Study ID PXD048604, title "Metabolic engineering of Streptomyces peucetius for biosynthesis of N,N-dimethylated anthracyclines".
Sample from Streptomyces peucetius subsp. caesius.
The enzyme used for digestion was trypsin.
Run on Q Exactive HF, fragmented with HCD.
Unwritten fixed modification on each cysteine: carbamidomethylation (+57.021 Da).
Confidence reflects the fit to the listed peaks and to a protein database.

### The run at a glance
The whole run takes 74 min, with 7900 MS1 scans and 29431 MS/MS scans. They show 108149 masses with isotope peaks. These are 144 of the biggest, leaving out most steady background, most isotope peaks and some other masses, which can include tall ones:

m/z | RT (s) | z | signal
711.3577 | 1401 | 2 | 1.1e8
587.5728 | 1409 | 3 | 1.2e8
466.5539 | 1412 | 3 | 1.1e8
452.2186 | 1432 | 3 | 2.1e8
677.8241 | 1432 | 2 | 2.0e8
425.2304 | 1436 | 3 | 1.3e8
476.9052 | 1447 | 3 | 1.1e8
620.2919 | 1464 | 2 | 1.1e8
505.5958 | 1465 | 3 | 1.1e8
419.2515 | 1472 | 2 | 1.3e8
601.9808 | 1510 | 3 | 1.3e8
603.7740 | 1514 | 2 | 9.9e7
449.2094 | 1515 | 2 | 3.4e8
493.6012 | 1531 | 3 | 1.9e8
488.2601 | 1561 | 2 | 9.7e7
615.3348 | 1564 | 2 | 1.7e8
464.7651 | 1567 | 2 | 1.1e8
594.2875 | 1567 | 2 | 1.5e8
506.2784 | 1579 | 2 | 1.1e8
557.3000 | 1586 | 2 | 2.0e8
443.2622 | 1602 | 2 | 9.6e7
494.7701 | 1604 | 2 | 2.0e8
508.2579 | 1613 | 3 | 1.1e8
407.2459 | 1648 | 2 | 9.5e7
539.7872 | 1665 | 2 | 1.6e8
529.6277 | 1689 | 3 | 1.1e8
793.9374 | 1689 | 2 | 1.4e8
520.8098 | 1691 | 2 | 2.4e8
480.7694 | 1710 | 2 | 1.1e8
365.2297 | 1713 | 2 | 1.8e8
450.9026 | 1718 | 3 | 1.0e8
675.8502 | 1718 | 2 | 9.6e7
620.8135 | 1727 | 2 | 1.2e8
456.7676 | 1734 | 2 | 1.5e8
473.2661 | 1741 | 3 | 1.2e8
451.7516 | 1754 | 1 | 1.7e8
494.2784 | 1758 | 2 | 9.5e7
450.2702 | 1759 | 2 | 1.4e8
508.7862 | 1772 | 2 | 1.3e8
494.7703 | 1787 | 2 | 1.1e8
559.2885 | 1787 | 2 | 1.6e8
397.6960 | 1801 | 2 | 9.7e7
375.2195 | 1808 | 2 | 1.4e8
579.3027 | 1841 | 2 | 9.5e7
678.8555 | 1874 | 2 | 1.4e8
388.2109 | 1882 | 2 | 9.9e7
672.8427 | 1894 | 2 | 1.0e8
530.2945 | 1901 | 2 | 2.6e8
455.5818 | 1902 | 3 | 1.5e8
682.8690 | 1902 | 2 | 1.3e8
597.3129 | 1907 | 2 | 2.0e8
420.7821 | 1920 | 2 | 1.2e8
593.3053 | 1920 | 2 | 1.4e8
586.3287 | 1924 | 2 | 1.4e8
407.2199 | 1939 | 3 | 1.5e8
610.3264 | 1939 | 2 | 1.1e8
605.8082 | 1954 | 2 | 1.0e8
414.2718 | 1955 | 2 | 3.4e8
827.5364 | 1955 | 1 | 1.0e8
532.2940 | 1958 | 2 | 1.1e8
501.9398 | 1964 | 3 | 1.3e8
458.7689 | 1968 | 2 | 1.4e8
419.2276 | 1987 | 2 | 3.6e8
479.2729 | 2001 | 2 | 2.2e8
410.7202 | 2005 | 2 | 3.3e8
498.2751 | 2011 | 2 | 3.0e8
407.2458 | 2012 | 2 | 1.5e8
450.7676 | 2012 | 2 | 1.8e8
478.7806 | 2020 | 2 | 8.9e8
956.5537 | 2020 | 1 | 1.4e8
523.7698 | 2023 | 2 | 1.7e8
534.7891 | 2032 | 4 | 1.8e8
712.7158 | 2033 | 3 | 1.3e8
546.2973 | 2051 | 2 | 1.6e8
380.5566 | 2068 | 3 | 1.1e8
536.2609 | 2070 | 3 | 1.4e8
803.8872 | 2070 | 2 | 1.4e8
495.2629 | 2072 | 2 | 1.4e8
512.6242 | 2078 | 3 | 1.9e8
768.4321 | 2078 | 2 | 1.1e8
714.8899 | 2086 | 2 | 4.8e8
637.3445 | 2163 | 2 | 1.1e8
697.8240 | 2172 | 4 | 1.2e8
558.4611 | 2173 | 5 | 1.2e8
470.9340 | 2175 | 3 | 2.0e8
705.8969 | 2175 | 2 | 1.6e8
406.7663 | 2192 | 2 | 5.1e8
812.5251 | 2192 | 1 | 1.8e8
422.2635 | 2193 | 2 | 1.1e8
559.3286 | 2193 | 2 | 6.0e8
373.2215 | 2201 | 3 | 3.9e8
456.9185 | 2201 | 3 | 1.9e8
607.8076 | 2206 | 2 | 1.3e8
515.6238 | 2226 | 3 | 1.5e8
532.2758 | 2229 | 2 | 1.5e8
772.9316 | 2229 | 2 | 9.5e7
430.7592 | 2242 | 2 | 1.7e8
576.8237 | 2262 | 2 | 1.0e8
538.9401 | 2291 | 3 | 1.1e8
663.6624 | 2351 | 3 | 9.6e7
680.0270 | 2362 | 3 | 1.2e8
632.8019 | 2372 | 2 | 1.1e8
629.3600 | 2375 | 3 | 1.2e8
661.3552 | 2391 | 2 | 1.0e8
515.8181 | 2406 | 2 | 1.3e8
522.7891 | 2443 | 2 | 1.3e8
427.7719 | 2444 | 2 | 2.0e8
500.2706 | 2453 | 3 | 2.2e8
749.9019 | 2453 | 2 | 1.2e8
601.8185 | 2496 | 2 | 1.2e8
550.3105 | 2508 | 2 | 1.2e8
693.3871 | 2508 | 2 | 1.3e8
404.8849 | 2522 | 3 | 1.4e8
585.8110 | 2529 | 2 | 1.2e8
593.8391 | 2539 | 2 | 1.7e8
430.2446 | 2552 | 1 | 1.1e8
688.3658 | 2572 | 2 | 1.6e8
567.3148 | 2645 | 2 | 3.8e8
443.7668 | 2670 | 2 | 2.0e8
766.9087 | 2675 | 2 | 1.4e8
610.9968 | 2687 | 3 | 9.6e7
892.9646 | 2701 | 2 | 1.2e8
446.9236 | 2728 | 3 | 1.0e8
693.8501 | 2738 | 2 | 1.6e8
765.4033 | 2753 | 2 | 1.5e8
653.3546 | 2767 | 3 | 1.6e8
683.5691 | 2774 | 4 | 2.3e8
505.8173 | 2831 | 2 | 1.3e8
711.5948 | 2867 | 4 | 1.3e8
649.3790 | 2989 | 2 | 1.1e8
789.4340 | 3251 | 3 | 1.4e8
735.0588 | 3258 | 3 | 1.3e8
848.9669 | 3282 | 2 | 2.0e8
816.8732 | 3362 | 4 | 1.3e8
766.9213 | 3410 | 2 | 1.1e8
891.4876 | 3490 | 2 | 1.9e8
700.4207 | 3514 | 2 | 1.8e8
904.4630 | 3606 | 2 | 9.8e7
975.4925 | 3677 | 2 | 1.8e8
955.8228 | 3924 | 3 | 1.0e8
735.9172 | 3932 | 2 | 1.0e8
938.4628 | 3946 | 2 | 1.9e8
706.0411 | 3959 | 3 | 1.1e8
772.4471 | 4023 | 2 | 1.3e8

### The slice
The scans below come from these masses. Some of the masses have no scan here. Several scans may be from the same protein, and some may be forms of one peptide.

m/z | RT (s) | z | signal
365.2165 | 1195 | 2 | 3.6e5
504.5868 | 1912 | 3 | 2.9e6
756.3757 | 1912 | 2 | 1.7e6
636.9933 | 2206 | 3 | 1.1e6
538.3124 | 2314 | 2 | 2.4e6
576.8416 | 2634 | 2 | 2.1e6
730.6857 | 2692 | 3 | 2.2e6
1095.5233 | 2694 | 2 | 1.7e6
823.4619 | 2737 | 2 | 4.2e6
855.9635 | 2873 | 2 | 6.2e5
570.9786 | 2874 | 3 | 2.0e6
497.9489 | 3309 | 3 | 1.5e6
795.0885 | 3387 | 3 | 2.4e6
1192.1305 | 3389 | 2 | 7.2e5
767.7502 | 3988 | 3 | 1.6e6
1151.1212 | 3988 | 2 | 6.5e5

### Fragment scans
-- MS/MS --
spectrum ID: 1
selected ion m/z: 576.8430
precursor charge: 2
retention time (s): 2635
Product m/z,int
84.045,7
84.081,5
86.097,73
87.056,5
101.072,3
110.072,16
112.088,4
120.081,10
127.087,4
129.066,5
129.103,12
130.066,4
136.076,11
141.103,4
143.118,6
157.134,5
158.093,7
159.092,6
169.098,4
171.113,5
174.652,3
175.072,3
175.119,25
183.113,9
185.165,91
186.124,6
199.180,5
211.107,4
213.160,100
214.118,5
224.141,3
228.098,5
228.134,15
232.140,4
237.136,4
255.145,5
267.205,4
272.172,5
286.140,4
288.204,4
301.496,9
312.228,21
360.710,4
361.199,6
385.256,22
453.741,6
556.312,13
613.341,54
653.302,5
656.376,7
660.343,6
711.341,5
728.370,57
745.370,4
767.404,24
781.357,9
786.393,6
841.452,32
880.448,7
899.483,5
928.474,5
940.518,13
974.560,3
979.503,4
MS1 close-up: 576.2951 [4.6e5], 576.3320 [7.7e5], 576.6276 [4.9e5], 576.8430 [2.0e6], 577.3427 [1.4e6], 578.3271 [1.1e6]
Top candidate: VLVLN(+0.98)GPNLGR
Confidence in the match: 99%
Source protein: 3-dehydroquinate dehydratase (aroQ, A0ABY6I509)
Assigned peaks: imm(L/I) = 86.097 | imm(N) = 87.056 | imm(R-NH3) = 112.088 | LG-CO internal = 143.118 | y1-NH3 = 158.093 | LG internal = 171.113 | y1 = 175.119 | a2 = 185.165 | b2 = 213.160 | NL internal = 228.134 | y2 = 232.140 | LN(+0.98)G internal = 286.140 | b3 = 312.228 | y6 = 613.341 | y7-NH3 = 711.341 | y7 = 728.370 | y8 = 841.452 | y9 = 940.518

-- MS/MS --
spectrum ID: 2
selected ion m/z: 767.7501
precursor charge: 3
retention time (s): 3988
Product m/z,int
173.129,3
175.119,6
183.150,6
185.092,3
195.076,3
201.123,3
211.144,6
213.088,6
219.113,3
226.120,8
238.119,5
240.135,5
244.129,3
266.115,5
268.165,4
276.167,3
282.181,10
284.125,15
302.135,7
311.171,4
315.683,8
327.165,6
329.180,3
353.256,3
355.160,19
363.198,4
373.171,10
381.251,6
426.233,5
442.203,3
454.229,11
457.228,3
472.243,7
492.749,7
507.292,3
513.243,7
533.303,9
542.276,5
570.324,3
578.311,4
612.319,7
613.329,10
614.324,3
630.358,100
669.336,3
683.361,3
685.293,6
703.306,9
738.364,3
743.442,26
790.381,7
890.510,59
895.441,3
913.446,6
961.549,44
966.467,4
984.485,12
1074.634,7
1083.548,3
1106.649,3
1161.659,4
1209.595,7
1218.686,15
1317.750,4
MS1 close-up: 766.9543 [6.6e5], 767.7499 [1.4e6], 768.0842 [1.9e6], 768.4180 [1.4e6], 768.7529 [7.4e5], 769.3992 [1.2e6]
Top candidate: ETAAVCAPLAVGSLAFLPGLSTR
Confidence in the match: 99%
Assigned peaks: SL-CO internal = 173.129 | y1 = 175.119 | PL-CO internal = 183.150 | SL internal = 201.123 | PL internal = 211.144 | b2-H2O = 213.088 | AF internal = 219.113 | TAA-H2O internal = 226.120 | TAA internal = 244.129 | LPG internal = 268.165 | y2 = 276.167 | APL internal = 282.181 | b3-H2O = 284.125 | b3 = 302.135 | y6++ = 315.683 | GSLA internal = 329.180 | b4-H2O = 355.160 | y3 = 363.198 | b4 = 373.171 | PLAV internal = 381.251 | b5-H2O = 454.229 | b5 = 472.243 | y5 = 533.303 | y6-NH3 = 613.329 | y6 = 630.358 | b7-H2O = 685.293 | b7 = 703.306 | y7 = 743.442 | y8 = 890.510 | b9-H2O = 895.441 | b9 = 913.446 | y9 = 961.549 | b10-H2O = 966.467 | b10 = 984.485 | y10 = 1074.634 | b11 = 1083.548 | y11 = 1161.659 | b13-H2O = 1209.595 | y12 = 1218.686 | y13 = 1317.750

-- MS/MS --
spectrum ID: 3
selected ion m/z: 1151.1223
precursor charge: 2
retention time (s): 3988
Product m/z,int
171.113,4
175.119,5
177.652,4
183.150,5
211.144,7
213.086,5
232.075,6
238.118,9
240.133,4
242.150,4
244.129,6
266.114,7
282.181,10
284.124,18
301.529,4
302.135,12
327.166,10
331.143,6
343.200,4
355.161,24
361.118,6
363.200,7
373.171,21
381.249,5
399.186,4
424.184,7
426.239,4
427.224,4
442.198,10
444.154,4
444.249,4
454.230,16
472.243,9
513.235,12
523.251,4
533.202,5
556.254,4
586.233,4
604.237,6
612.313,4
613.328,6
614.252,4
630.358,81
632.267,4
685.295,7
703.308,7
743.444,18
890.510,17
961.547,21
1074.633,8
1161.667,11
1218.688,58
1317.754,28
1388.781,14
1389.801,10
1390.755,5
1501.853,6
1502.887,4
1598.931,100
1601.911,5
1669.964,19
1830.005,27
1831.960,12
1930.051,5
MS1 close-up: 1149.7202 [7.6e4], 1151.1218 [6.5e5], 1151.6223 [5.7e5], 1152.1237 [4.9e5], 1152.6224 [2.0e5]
The same neutral mass as scan 2, at another charge and at about the same time. The peaks in common include scan 2's y6, y7, y8, y9, y10, y11, y12 and y13.
Top candidate: ETAAVCAPLAVGSLAFLPGLSTR
Confidence in the match: 99%
Assigned peaks: AV internal = 171.113 | y1 = 175.119 | PL-CO internal = 183.150 | PL internal = 211.144 | b2-H2O = 213.086 | CA internal = 232.075 | AAV internal = 242.150 | TAA internal = 244.129 | APL internal = 282.181 | b3-H2O = 284.124 | b3 = 302.135 | AVC internal = 331.143 | TAAV internal = 343.200 | b4-H2O = 355.161 | y3 = 363.200 | b4 = 373.171 | PLAV internal = 381.249 | a5 = 444.249 | b5-H2O = 454.230 | b5 = 472.243 | y6-NH3 = 613.328 | y6 = 630.358 | b6 = 632.267 | b7-H2O = 685.295 | b7 = 703.308 | y7 = 743.444 | y8 = 890.510 | y9 = 961.547 | y10 = 1074.633 | y11 = 1161.667 | y12 = 1218.688 | y13 = 1317.754 | y14 = 1388.781 | y16 = 1598.931 | y17 = 1669.964 | y18 = 1830.005

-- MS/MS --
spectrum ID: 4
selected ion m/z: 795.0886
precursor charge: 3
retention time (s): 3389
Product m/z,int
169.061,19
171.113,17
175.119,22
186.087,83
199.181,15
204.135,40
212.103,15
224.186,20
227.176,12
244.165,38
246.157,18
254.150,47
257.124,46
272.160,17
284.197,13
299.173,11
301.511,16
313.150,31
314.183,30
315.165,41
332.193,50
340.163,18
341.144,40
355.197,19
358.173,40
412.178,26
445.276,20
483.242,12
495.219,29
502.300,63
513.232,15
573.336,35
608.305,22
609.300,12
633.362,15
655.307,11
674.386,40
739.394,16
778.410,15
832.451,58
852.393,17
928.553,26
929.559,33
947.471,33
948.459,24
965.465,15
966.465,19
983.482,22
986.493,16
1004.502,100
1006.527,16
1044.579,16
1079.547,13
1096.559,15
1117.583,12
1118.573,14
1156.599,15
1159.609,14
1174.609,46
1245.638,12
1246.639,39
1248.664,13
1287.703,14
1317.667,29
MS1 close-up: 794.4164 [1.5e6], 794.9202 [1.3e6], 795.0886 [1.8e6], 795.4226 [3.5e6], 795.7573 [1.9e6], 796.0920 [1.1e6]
Top candidate: ANATPENATILLGLGDGTTAGIQGK
Confidence in the match: 99%
Assigned peaks: b2-NH3 = 169.061 | LG internal = 171.113 | b2 = 186.087 | IL-CO internal = 199.181 | y2 = 204.135 | IL internal = 227.176 | b3 = 257.124 | LLG internal = 284.197 | GIQ internal = 299.173 | y3-H2O = 314.183 | y3-NH3 = 315.165 | y3 = 332.193 | b4-H2O = 340.163 | b4-NH3 = 341.144 | b4 = 358.173 | y4 = 445.276 | y5 = 502.300 | PENAT internal = 513.232 | y6 = 573.336 | y7 = 674.386 | y9 = 832.451 | b9-H2O = 852.393 | y10 = 947.471 | b10-H2O = 965.465 | b10-NH3 = 966.465 | b10 = 983.482 | y11-H2O = 986.493 | y11 = 1004.502 | b11-NH3 = 1079.547 | b11 = 1096.559 | y12 = 1117.583 | y24++ = 1156.599 | y13 = 1174.609 | b13-H2O = 1248.664 | y14 = 1287.703

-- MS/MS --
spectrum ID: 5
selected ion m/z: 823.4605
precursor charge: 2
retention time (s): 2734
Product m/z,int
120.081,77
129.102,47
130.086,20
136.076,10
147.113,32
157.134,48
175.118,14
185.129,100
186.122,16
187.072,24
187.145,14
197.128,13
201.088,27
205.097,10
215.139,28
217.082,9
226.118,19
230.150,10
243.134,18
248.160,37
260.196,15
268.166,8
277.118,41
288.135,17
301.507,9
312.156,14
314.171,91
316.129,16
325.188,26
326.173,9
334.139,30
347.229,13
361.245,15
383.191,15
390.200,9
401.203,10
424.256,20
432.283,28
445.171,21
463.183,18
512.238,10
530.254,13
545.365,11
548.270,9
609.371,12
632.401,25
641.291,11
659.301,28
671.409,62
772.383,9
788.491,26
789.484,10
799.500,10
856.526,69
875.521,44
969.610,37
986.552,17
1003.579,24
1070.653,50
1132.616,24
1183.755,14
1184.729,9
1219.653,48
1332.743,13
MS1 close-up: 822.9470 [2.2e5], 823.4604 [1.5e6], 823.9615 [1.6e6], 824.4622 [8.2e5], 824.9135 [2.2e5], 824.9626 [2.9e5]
Top candidate: LAELSEQSGVSIATIK
Confidence in the match: 90%
Assigned peaks: y1-H2O = 129.102 | y1-NH3 = 130.086 | y1 = 147.113 | a2 = 157.134 | b2 = 185.129 | y2 = 260.196 | b3 = 314.171 | y3 = 361.245 | AELS internal = 401.203 | y4 = 432.283 | y5 = 545.365 | y6 = 632.401 | y8 = 788.491 | y9 = 875.521 | y10-NH3 = 986.552 | y10 = 1003.579 | y11 = 1132.616 | y12 = 1219.653 | y13 = 1332.743
Looks chimeric with: EGFELTIGKPQVVTK (2+), giving b2 = 187.072 | y2 = 248.160 | b3 = 334.139 | y3 = 347.229 | b4 = 463.183 | y6 = 671.409 | y7 = 799.500 | y8 = 856.526 | y9 = 969.610 | y10 = 1070.653

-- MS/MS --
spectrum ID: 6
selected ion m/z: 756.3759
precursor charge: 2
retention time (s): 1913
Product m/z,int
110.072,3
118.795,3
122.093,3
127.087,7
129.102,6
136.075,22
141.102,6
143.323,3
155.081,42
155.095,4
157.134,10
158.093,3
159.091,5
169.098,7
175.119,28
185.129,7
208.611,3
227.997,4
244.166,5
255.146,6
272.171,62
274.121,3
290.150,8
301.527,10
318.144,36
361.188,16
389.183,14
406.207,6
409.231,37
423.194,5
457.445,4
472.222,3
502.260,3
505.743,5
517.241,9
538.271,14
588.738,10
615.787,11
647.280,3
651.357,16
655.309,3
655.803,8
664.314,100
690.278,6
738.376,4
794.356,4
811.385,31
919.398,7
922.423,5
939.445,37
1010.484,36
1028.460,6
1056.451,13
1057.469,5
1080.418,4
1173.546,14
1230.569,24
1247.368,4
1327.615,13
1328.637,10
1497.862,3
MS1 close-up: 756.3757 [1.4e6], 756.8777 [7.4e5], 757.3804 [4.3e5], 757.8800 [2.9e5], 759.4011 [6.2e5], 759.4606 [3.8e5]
Top candidate: LAPGYAQCLEHPR
Confidence in the match: 99%
Source protein: Gfo/Idh/MocA family oxidoreductase (OGH68_05350, A0ABY6I4L9)
Assigned peaks: imm(H) = 110.072 | PG-CO internal = 127.087 | imm(Y) = 136.075 | AP-CO internal = 141.102 | PG internal = 155.081 | a2 = 157.134 | y1-NH3 = 158.093 | AP internal = 169.098 | y1 = 175.119 | b2 = 185.129 | y2-NH3 = 255.146 | y2 = 272.171 | CL internal = 274.121 | PGY internal = 318.144 | APGY internal = 389.183 | y3 = 409.231 | y8++ = 505.743 | PGYAQ internal = 517.241 | y4 = 538.271 | y10++ = 615.787 | y5 = 651.357 | y11-H2O++ = 655.309 | y11-NH3++ = 655.803 | y11++ = 664.314 | y6-NH3 = 794.356 | y6 = 811.385 | y7-NH3 = 922.423 | y7 = 939.445 | y8 = 1010.484 | y9 = 1173.546 | y10 = 1230.569 | y11 = 1327.615

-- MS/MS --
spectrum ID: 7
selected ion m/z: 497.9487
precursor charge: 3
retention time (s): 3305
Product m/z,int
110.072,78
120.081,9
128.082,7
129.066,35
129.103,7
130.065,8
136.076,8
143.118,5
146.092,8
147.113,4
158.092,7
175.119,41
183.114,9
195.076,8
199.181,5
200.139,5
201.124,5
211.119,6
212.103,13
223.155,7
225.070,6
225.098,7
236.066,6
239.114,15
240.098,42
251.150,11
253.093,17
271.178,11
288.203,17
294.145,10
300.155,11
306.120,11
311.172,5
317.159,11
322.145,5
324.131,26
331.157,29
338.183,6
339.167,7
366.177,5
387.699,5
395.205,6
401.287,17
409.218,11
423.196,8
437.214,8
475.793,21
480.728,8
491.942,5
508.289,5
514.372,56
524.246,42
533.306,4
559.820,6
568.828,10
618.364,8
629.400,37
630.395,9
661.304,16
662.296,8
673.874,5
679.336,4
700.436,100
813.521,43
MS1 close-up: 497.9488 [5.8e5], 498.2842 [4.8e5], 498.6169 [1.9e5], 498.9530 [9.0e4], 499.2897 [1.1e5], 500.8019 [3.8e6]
Top candidate: QQVADHLADLLLR
Confidence in the match: 99%
Source protein: TetR/AcrR family transcriptional regulator (OGH68_07170, A0ABY6I2R7)
Assigned peaks: imm(H) = 110.072 | y1-NH3 = 158.092 | y1 = 175.119 | HL-CO internal = 223.155 | DH-CO internal = 225.098 | b2-H2O = 239.114 | b2-NH3 = 240.098 | HL internal = 251.150 | DH internal = 253.093 | y2-NH3 = 271.178 | y2 = 288.203 | LAD internal = 300.155 | ADH internal = 324.131 | b6-H2O++ = 331.157 | b3-H2O = 338.183 | b3-NH3 = 339.167 | DHL internal = 366.177 | b7-H2O++ = 387.699 | y3 = 401.287 | b4-H2O = 409.218 | VADH internal = 423.196 | ADHL internal = 437.214 | y8++ = 475.793 | b9-H2O++ = 480.728 | precursor-H2O+++ = 491.942 | y4 = 514.372 | b5-H2O = 524.246 | y9++ = 533.306 | y10-H2O++ = 559.820 | y10++ = 568.828 | y11++ = 618.364 | y5 = 629.400 | b6-H2O = 661.304 | b6-NH3 = 662.296 | y12-NH3++ = 673.874 | y6 = 700.436 | y7 = 813.521

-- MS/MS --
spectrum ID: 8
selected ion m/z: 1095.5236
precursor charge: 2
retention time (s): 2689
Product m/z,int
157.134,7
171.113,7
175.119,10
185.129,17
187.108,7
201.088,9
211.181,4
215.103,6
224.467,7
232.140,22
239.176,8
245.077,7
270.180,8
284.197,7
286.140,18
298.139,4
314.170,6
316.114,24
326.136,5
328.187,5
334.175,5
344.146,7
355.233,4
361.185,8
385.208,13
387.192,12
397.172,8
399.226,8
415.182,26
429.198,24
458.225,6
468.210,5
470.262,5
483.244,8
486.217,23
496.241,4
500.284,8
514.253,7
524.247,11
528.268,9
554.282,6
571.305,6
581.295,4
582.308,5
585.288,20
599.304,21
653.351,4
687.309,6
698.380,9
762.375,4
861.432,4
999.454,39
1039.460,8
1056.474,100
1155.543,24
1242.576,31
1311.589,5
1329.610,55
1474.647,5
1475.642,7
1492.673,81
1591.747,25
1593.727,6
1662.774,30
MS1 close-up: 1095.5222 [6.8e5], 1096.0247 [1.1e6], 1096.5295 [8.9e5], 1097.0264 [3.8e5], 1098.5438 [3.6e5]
Top candidate: IAEDVAVYSSVGPNTYYEGR
Confidence in the match: 99%
Assigned peaks: a2 = 157.134 | VA internal = 171.113 | y1 = 175.119 | b2 = 185.129 | SV internal = 187.108 | AE internal = 201.088 | DV internal = 215.103 | y2 = 232.140 | ED internal = 245.077 | VAV internal = 270.180 | DVA internal = 286.140 | b3 = 314.170 | AED internal = 316.114 | EDV-H2O internal = 326.136 | AVY internal = 334.175 | EDV internal = 344.146 | y3 = 361.185 | DVAV internal = 385.208 | AEDV internal = 415.182 | b4 = 429.198 | y4 = 524.247 | b5 = 528.268 | a6 = 571.305 | b6-H2O = 581.295 | b6 = 599.304 | y5 = 687.309 | b7 = 698.380 | b8 = 861.432 | y8 = 999.454 | y9 = 1056.474 | y10 = 1155.543 | y11 = 1242.576 | y12-H2O = 1311.589 | y12 = 1329.610 | y13-H2O = 1474.647 | y13-NH3 = 1475.642 | y13 = 1492.673 | y14 = 1591.747 | y15 = 1662.774

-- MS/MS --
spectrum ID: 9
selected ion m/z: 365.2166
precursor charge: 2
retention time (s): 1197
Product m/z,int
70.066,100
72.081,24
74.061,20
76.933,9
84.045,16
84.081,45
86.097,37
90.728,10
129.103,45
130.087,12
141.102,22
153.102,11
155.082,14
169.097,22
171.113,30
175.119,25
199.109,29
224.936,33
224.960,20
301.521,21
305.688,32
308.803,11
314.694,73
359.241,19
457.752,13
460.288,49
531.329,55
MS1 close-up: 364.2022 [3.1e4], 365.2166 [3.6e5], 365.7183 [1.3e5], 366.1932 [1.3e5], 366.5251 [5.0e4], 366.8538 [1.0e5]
Top candidate: TPATLAR
Confidence in the match: 98%
Source protein: Gfo/Idh/MocA family oxidoreductase (OGH68_05350, A0ABY6I4L9)
Assigned peaks: imm(P) = 70.066 | a1 = 74.061 | imm(L/I) = 86.097 | PA-CO internal = 141.102 | PA internal = 169.097 | a2 = 171.113 | y1 = 175.119 | b2 = 199.109 | y6-H2O++ = 305.688 | y6++ = 314.694 | y3 = 359.241 | y4 = 460.288 | y5 = 531.329

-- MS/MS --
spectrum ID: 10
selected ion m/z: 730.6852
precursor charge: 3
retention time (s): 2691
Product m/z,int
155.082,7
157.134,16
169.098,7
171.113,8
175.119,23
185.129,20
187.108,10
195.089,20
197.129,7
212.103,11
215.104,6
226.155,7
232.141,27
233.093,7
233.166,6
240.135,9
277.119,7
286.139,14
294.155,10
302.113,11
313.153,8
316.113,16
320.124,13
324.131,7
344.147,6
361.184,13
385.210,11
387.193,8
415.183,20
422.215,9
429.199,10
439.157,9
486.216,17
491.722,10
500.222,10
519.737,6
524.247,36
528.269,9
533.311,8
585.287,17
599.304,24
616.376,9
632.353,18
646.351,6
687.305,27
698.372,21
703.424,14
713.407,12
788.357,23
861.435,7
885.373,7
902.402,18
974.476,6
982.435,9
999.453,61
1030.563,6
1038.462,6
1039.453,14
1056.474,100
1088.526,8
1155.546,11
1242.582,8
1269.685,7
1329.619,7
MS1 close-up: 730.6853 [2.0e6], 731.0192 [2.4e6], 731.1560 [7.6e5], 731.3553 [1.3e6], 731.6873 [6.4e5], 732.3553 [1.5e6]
The same neutral mass as scan 8, in a different charge state and at about the same time. The peaks in common include scan 8's y3, y4, y5, y8, y9, y10, y11 and y12.
Top candidate: IAEDVAVYSSVGPNTYYEGR
Confidence in the match: 99%
Assigned peaks: GP internal = 155.082 | a2 = 157.134 | SV-H2O internal = 169.098 | VA internal = 171.113 | y1 = 175.119 | b2 = 185.129 | SV internal = 187.108 | PN internal = 212.103 | DV internal = 215.104 | y2 = 232.141 | DVA internal = 286.139 | PNT internal = 313.153 | AED internal = 316.113 | EDV internal = 344.147 | y3 = 361.184 | DVAV internal = 385.210 | AEDV internal = 415.183 | b4 = 429.199 | y8-NH3++ = 491.722 | y9-H2O++ = 519.737 | y4 = 524.247 | b5 = 528.269 | b6 = 599.304 | y5 = 687.305 | b7 = 698.372 | y6 = 788.357 | b8 = 861.435 | y7-NH3 = 885.373 | y7 = 902.402 | y8-NH3 = 982.435 | y8 = 999.453 | y9-H2O = 1038.462 | y9-NH3 = 1039.453 | y9 = 1056.474 | y10 = 1155.546 | y11 = 1242.582 | y12 = 1329.619

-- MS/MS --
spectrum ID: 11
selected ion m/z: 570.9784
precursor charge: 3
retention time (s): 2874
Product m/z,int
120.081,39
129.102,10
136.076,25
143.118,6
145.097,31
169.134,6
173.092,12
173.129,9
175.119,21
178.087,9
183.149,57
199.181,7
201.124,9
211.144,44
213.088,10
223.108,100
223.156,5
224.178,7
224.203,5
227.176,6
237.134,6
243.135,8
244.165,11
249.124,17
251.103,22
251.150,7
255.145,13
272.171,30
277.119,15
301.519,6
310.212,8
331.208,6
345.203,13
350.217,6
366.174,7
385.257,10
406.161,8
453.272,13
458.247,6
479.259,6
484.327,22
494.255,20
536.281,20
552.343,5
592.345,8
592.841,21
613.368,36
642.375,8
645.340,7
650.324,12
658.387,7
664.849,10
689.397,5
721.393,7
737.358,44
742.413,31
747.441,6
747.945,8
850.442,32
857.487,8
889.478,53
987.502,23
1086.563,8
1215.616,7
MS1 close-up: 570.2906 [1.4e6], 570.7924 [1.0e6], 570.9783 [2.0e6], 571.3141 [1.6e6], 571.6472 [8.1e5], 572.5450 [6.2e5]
Top candidate: TAPLIEVHISNPYTR
Confidence in the match: 99%
Source protein: 3-dehydroquinate dehydratase (aroQ, A0ABY6I509)
Assigned peaks: imm(Y) = 136.076 | a2 = 145.097 | b2 = 173.092 | y1 = 175.119 | VHI internal = 350.217 | EVH internal = 366.174 | PLIE internal = 453.272 | IEVH internal = 479.259 | y8++ = 494.255 | y4 = 536.281 | PLIEV internal = 552.343 | y5 = 650.324 | y11++ = 664.849 | PLIEVH internal = 689.397 | y12++ = 721.393 | y6 = 737.358 | y7 = 850.442 | y8 = 987.502 | y9 = 1086.563 | y10 = 1215.616

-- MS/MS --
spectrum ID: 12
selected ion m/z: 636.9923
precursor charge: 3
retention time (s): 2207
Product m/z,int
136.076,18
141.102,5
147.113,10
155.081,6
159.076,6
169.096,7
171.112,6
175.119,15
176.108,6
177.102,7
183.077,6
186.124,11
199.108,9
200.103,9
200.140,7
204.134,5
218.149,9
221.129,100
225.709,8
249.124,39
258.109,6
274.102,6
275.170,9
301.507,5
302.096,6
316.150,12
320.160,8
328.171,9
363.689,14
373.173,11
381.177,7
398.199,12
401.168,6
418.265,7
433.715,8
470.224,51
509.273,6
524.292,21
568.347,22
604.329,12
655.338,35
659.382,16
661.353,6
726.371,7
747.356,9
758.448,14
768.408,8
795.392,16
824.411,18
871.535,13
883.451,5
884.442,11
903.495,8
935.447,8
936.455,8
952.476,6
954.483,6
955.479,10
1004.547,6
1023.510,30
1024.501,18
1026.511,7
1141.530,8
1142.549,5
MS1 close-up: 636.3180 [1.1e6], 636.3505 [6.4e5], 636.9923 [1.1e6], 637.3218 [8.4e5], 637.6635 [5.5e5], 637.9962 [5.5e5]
Top candidate: RAPAGAMASAAADLGKPGPEA
Confidence in the match: 99%
Assigned peaks: AGA internal = 200.103 | AAD internal = 258.109 | y3 = 316.150 | b7++ = 328.171 | b8++ = 363.689 | y4 = 373.173 | PGPE internal = 381.177 | b9-H2O++ = 398.199 | b10-H2O++ = 433.715 | y5 = 470.224 | b6 = 524.292 | b7 = 655.338 | b8 = 726.371 | b9-H2O = 795.392 | y9 = 883.451 | b10 = 884.442 | y10 = 954.483 | b11 = 955.479 | b12 = 1026.511 | b13 = 1141.530

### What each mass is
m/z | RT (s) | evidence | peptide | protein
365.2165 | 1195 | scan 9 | TPATLAR | Gfo/Idh/MocA family oxidoreductase (A0ABY6I4L9)
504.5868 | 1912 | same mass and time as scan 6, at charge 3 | LAPGYAQCLEHPR | Gfo/Idh/MocA family oxidoreductase (A0ABY6I4L9)
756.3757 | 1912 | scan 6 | LAPGYAQCLEHPR | Gfo/Idh/MocA family oxidoreductase (A0ABY6I4L9)
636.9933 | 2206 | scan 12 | RAPAGAMASAAADLGKPGPEA | -
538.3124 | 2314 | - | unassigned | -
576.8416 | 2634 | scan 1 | VLVLN(+0.98)GPNLGR | aroQ
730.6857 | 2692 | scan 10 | IAEDVAVYSSVGPNTYYEGR | -
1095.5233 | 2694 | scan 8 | IAEDVAVYSSVGPNTYYEGR | -
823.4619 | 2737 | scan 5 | LAELSEQSGVSIATIK | -
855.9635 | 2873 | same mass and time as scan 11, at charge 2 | TAPLIEVHISNPYTR | aroQ
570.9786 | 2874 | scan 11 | TAPLIEVHISNPYTR | aroQ
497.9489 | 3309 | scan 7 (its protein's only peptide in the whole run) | QQVADHLADLLLR | TetR/AcrR family transcriptional regulator (A0ABY6I2R7) (rests on one peptide)
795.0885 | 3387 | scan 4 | ANATPENATILLGLGDGTTAGIQGK | -
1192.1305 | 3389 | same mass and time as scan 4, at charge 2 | ANATPENATILLGLGDGTTAGIQGK | -
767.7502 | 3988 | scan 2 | ETAAVCAPLAVGSLAFLPGLSTR | -
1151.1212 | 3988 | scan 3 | ETAAVCAPLAVGSLAFLPGLSTR | -

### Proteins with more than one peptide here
- Scans 1 and 11: 2 peptides of 3-dehydroquinate dehydratase (aroQ, A0ABY6I509). These scans cover residues 5-15 and 94-108 of its 146 residues.
- Scans 6 and 9: 2 peptides of Gfo/Idh/MocA family oxidoreductase (OGH68_05350, A0ABY6I4L9). These scans cover residues 34-40 and 125-137 of its 301 residues.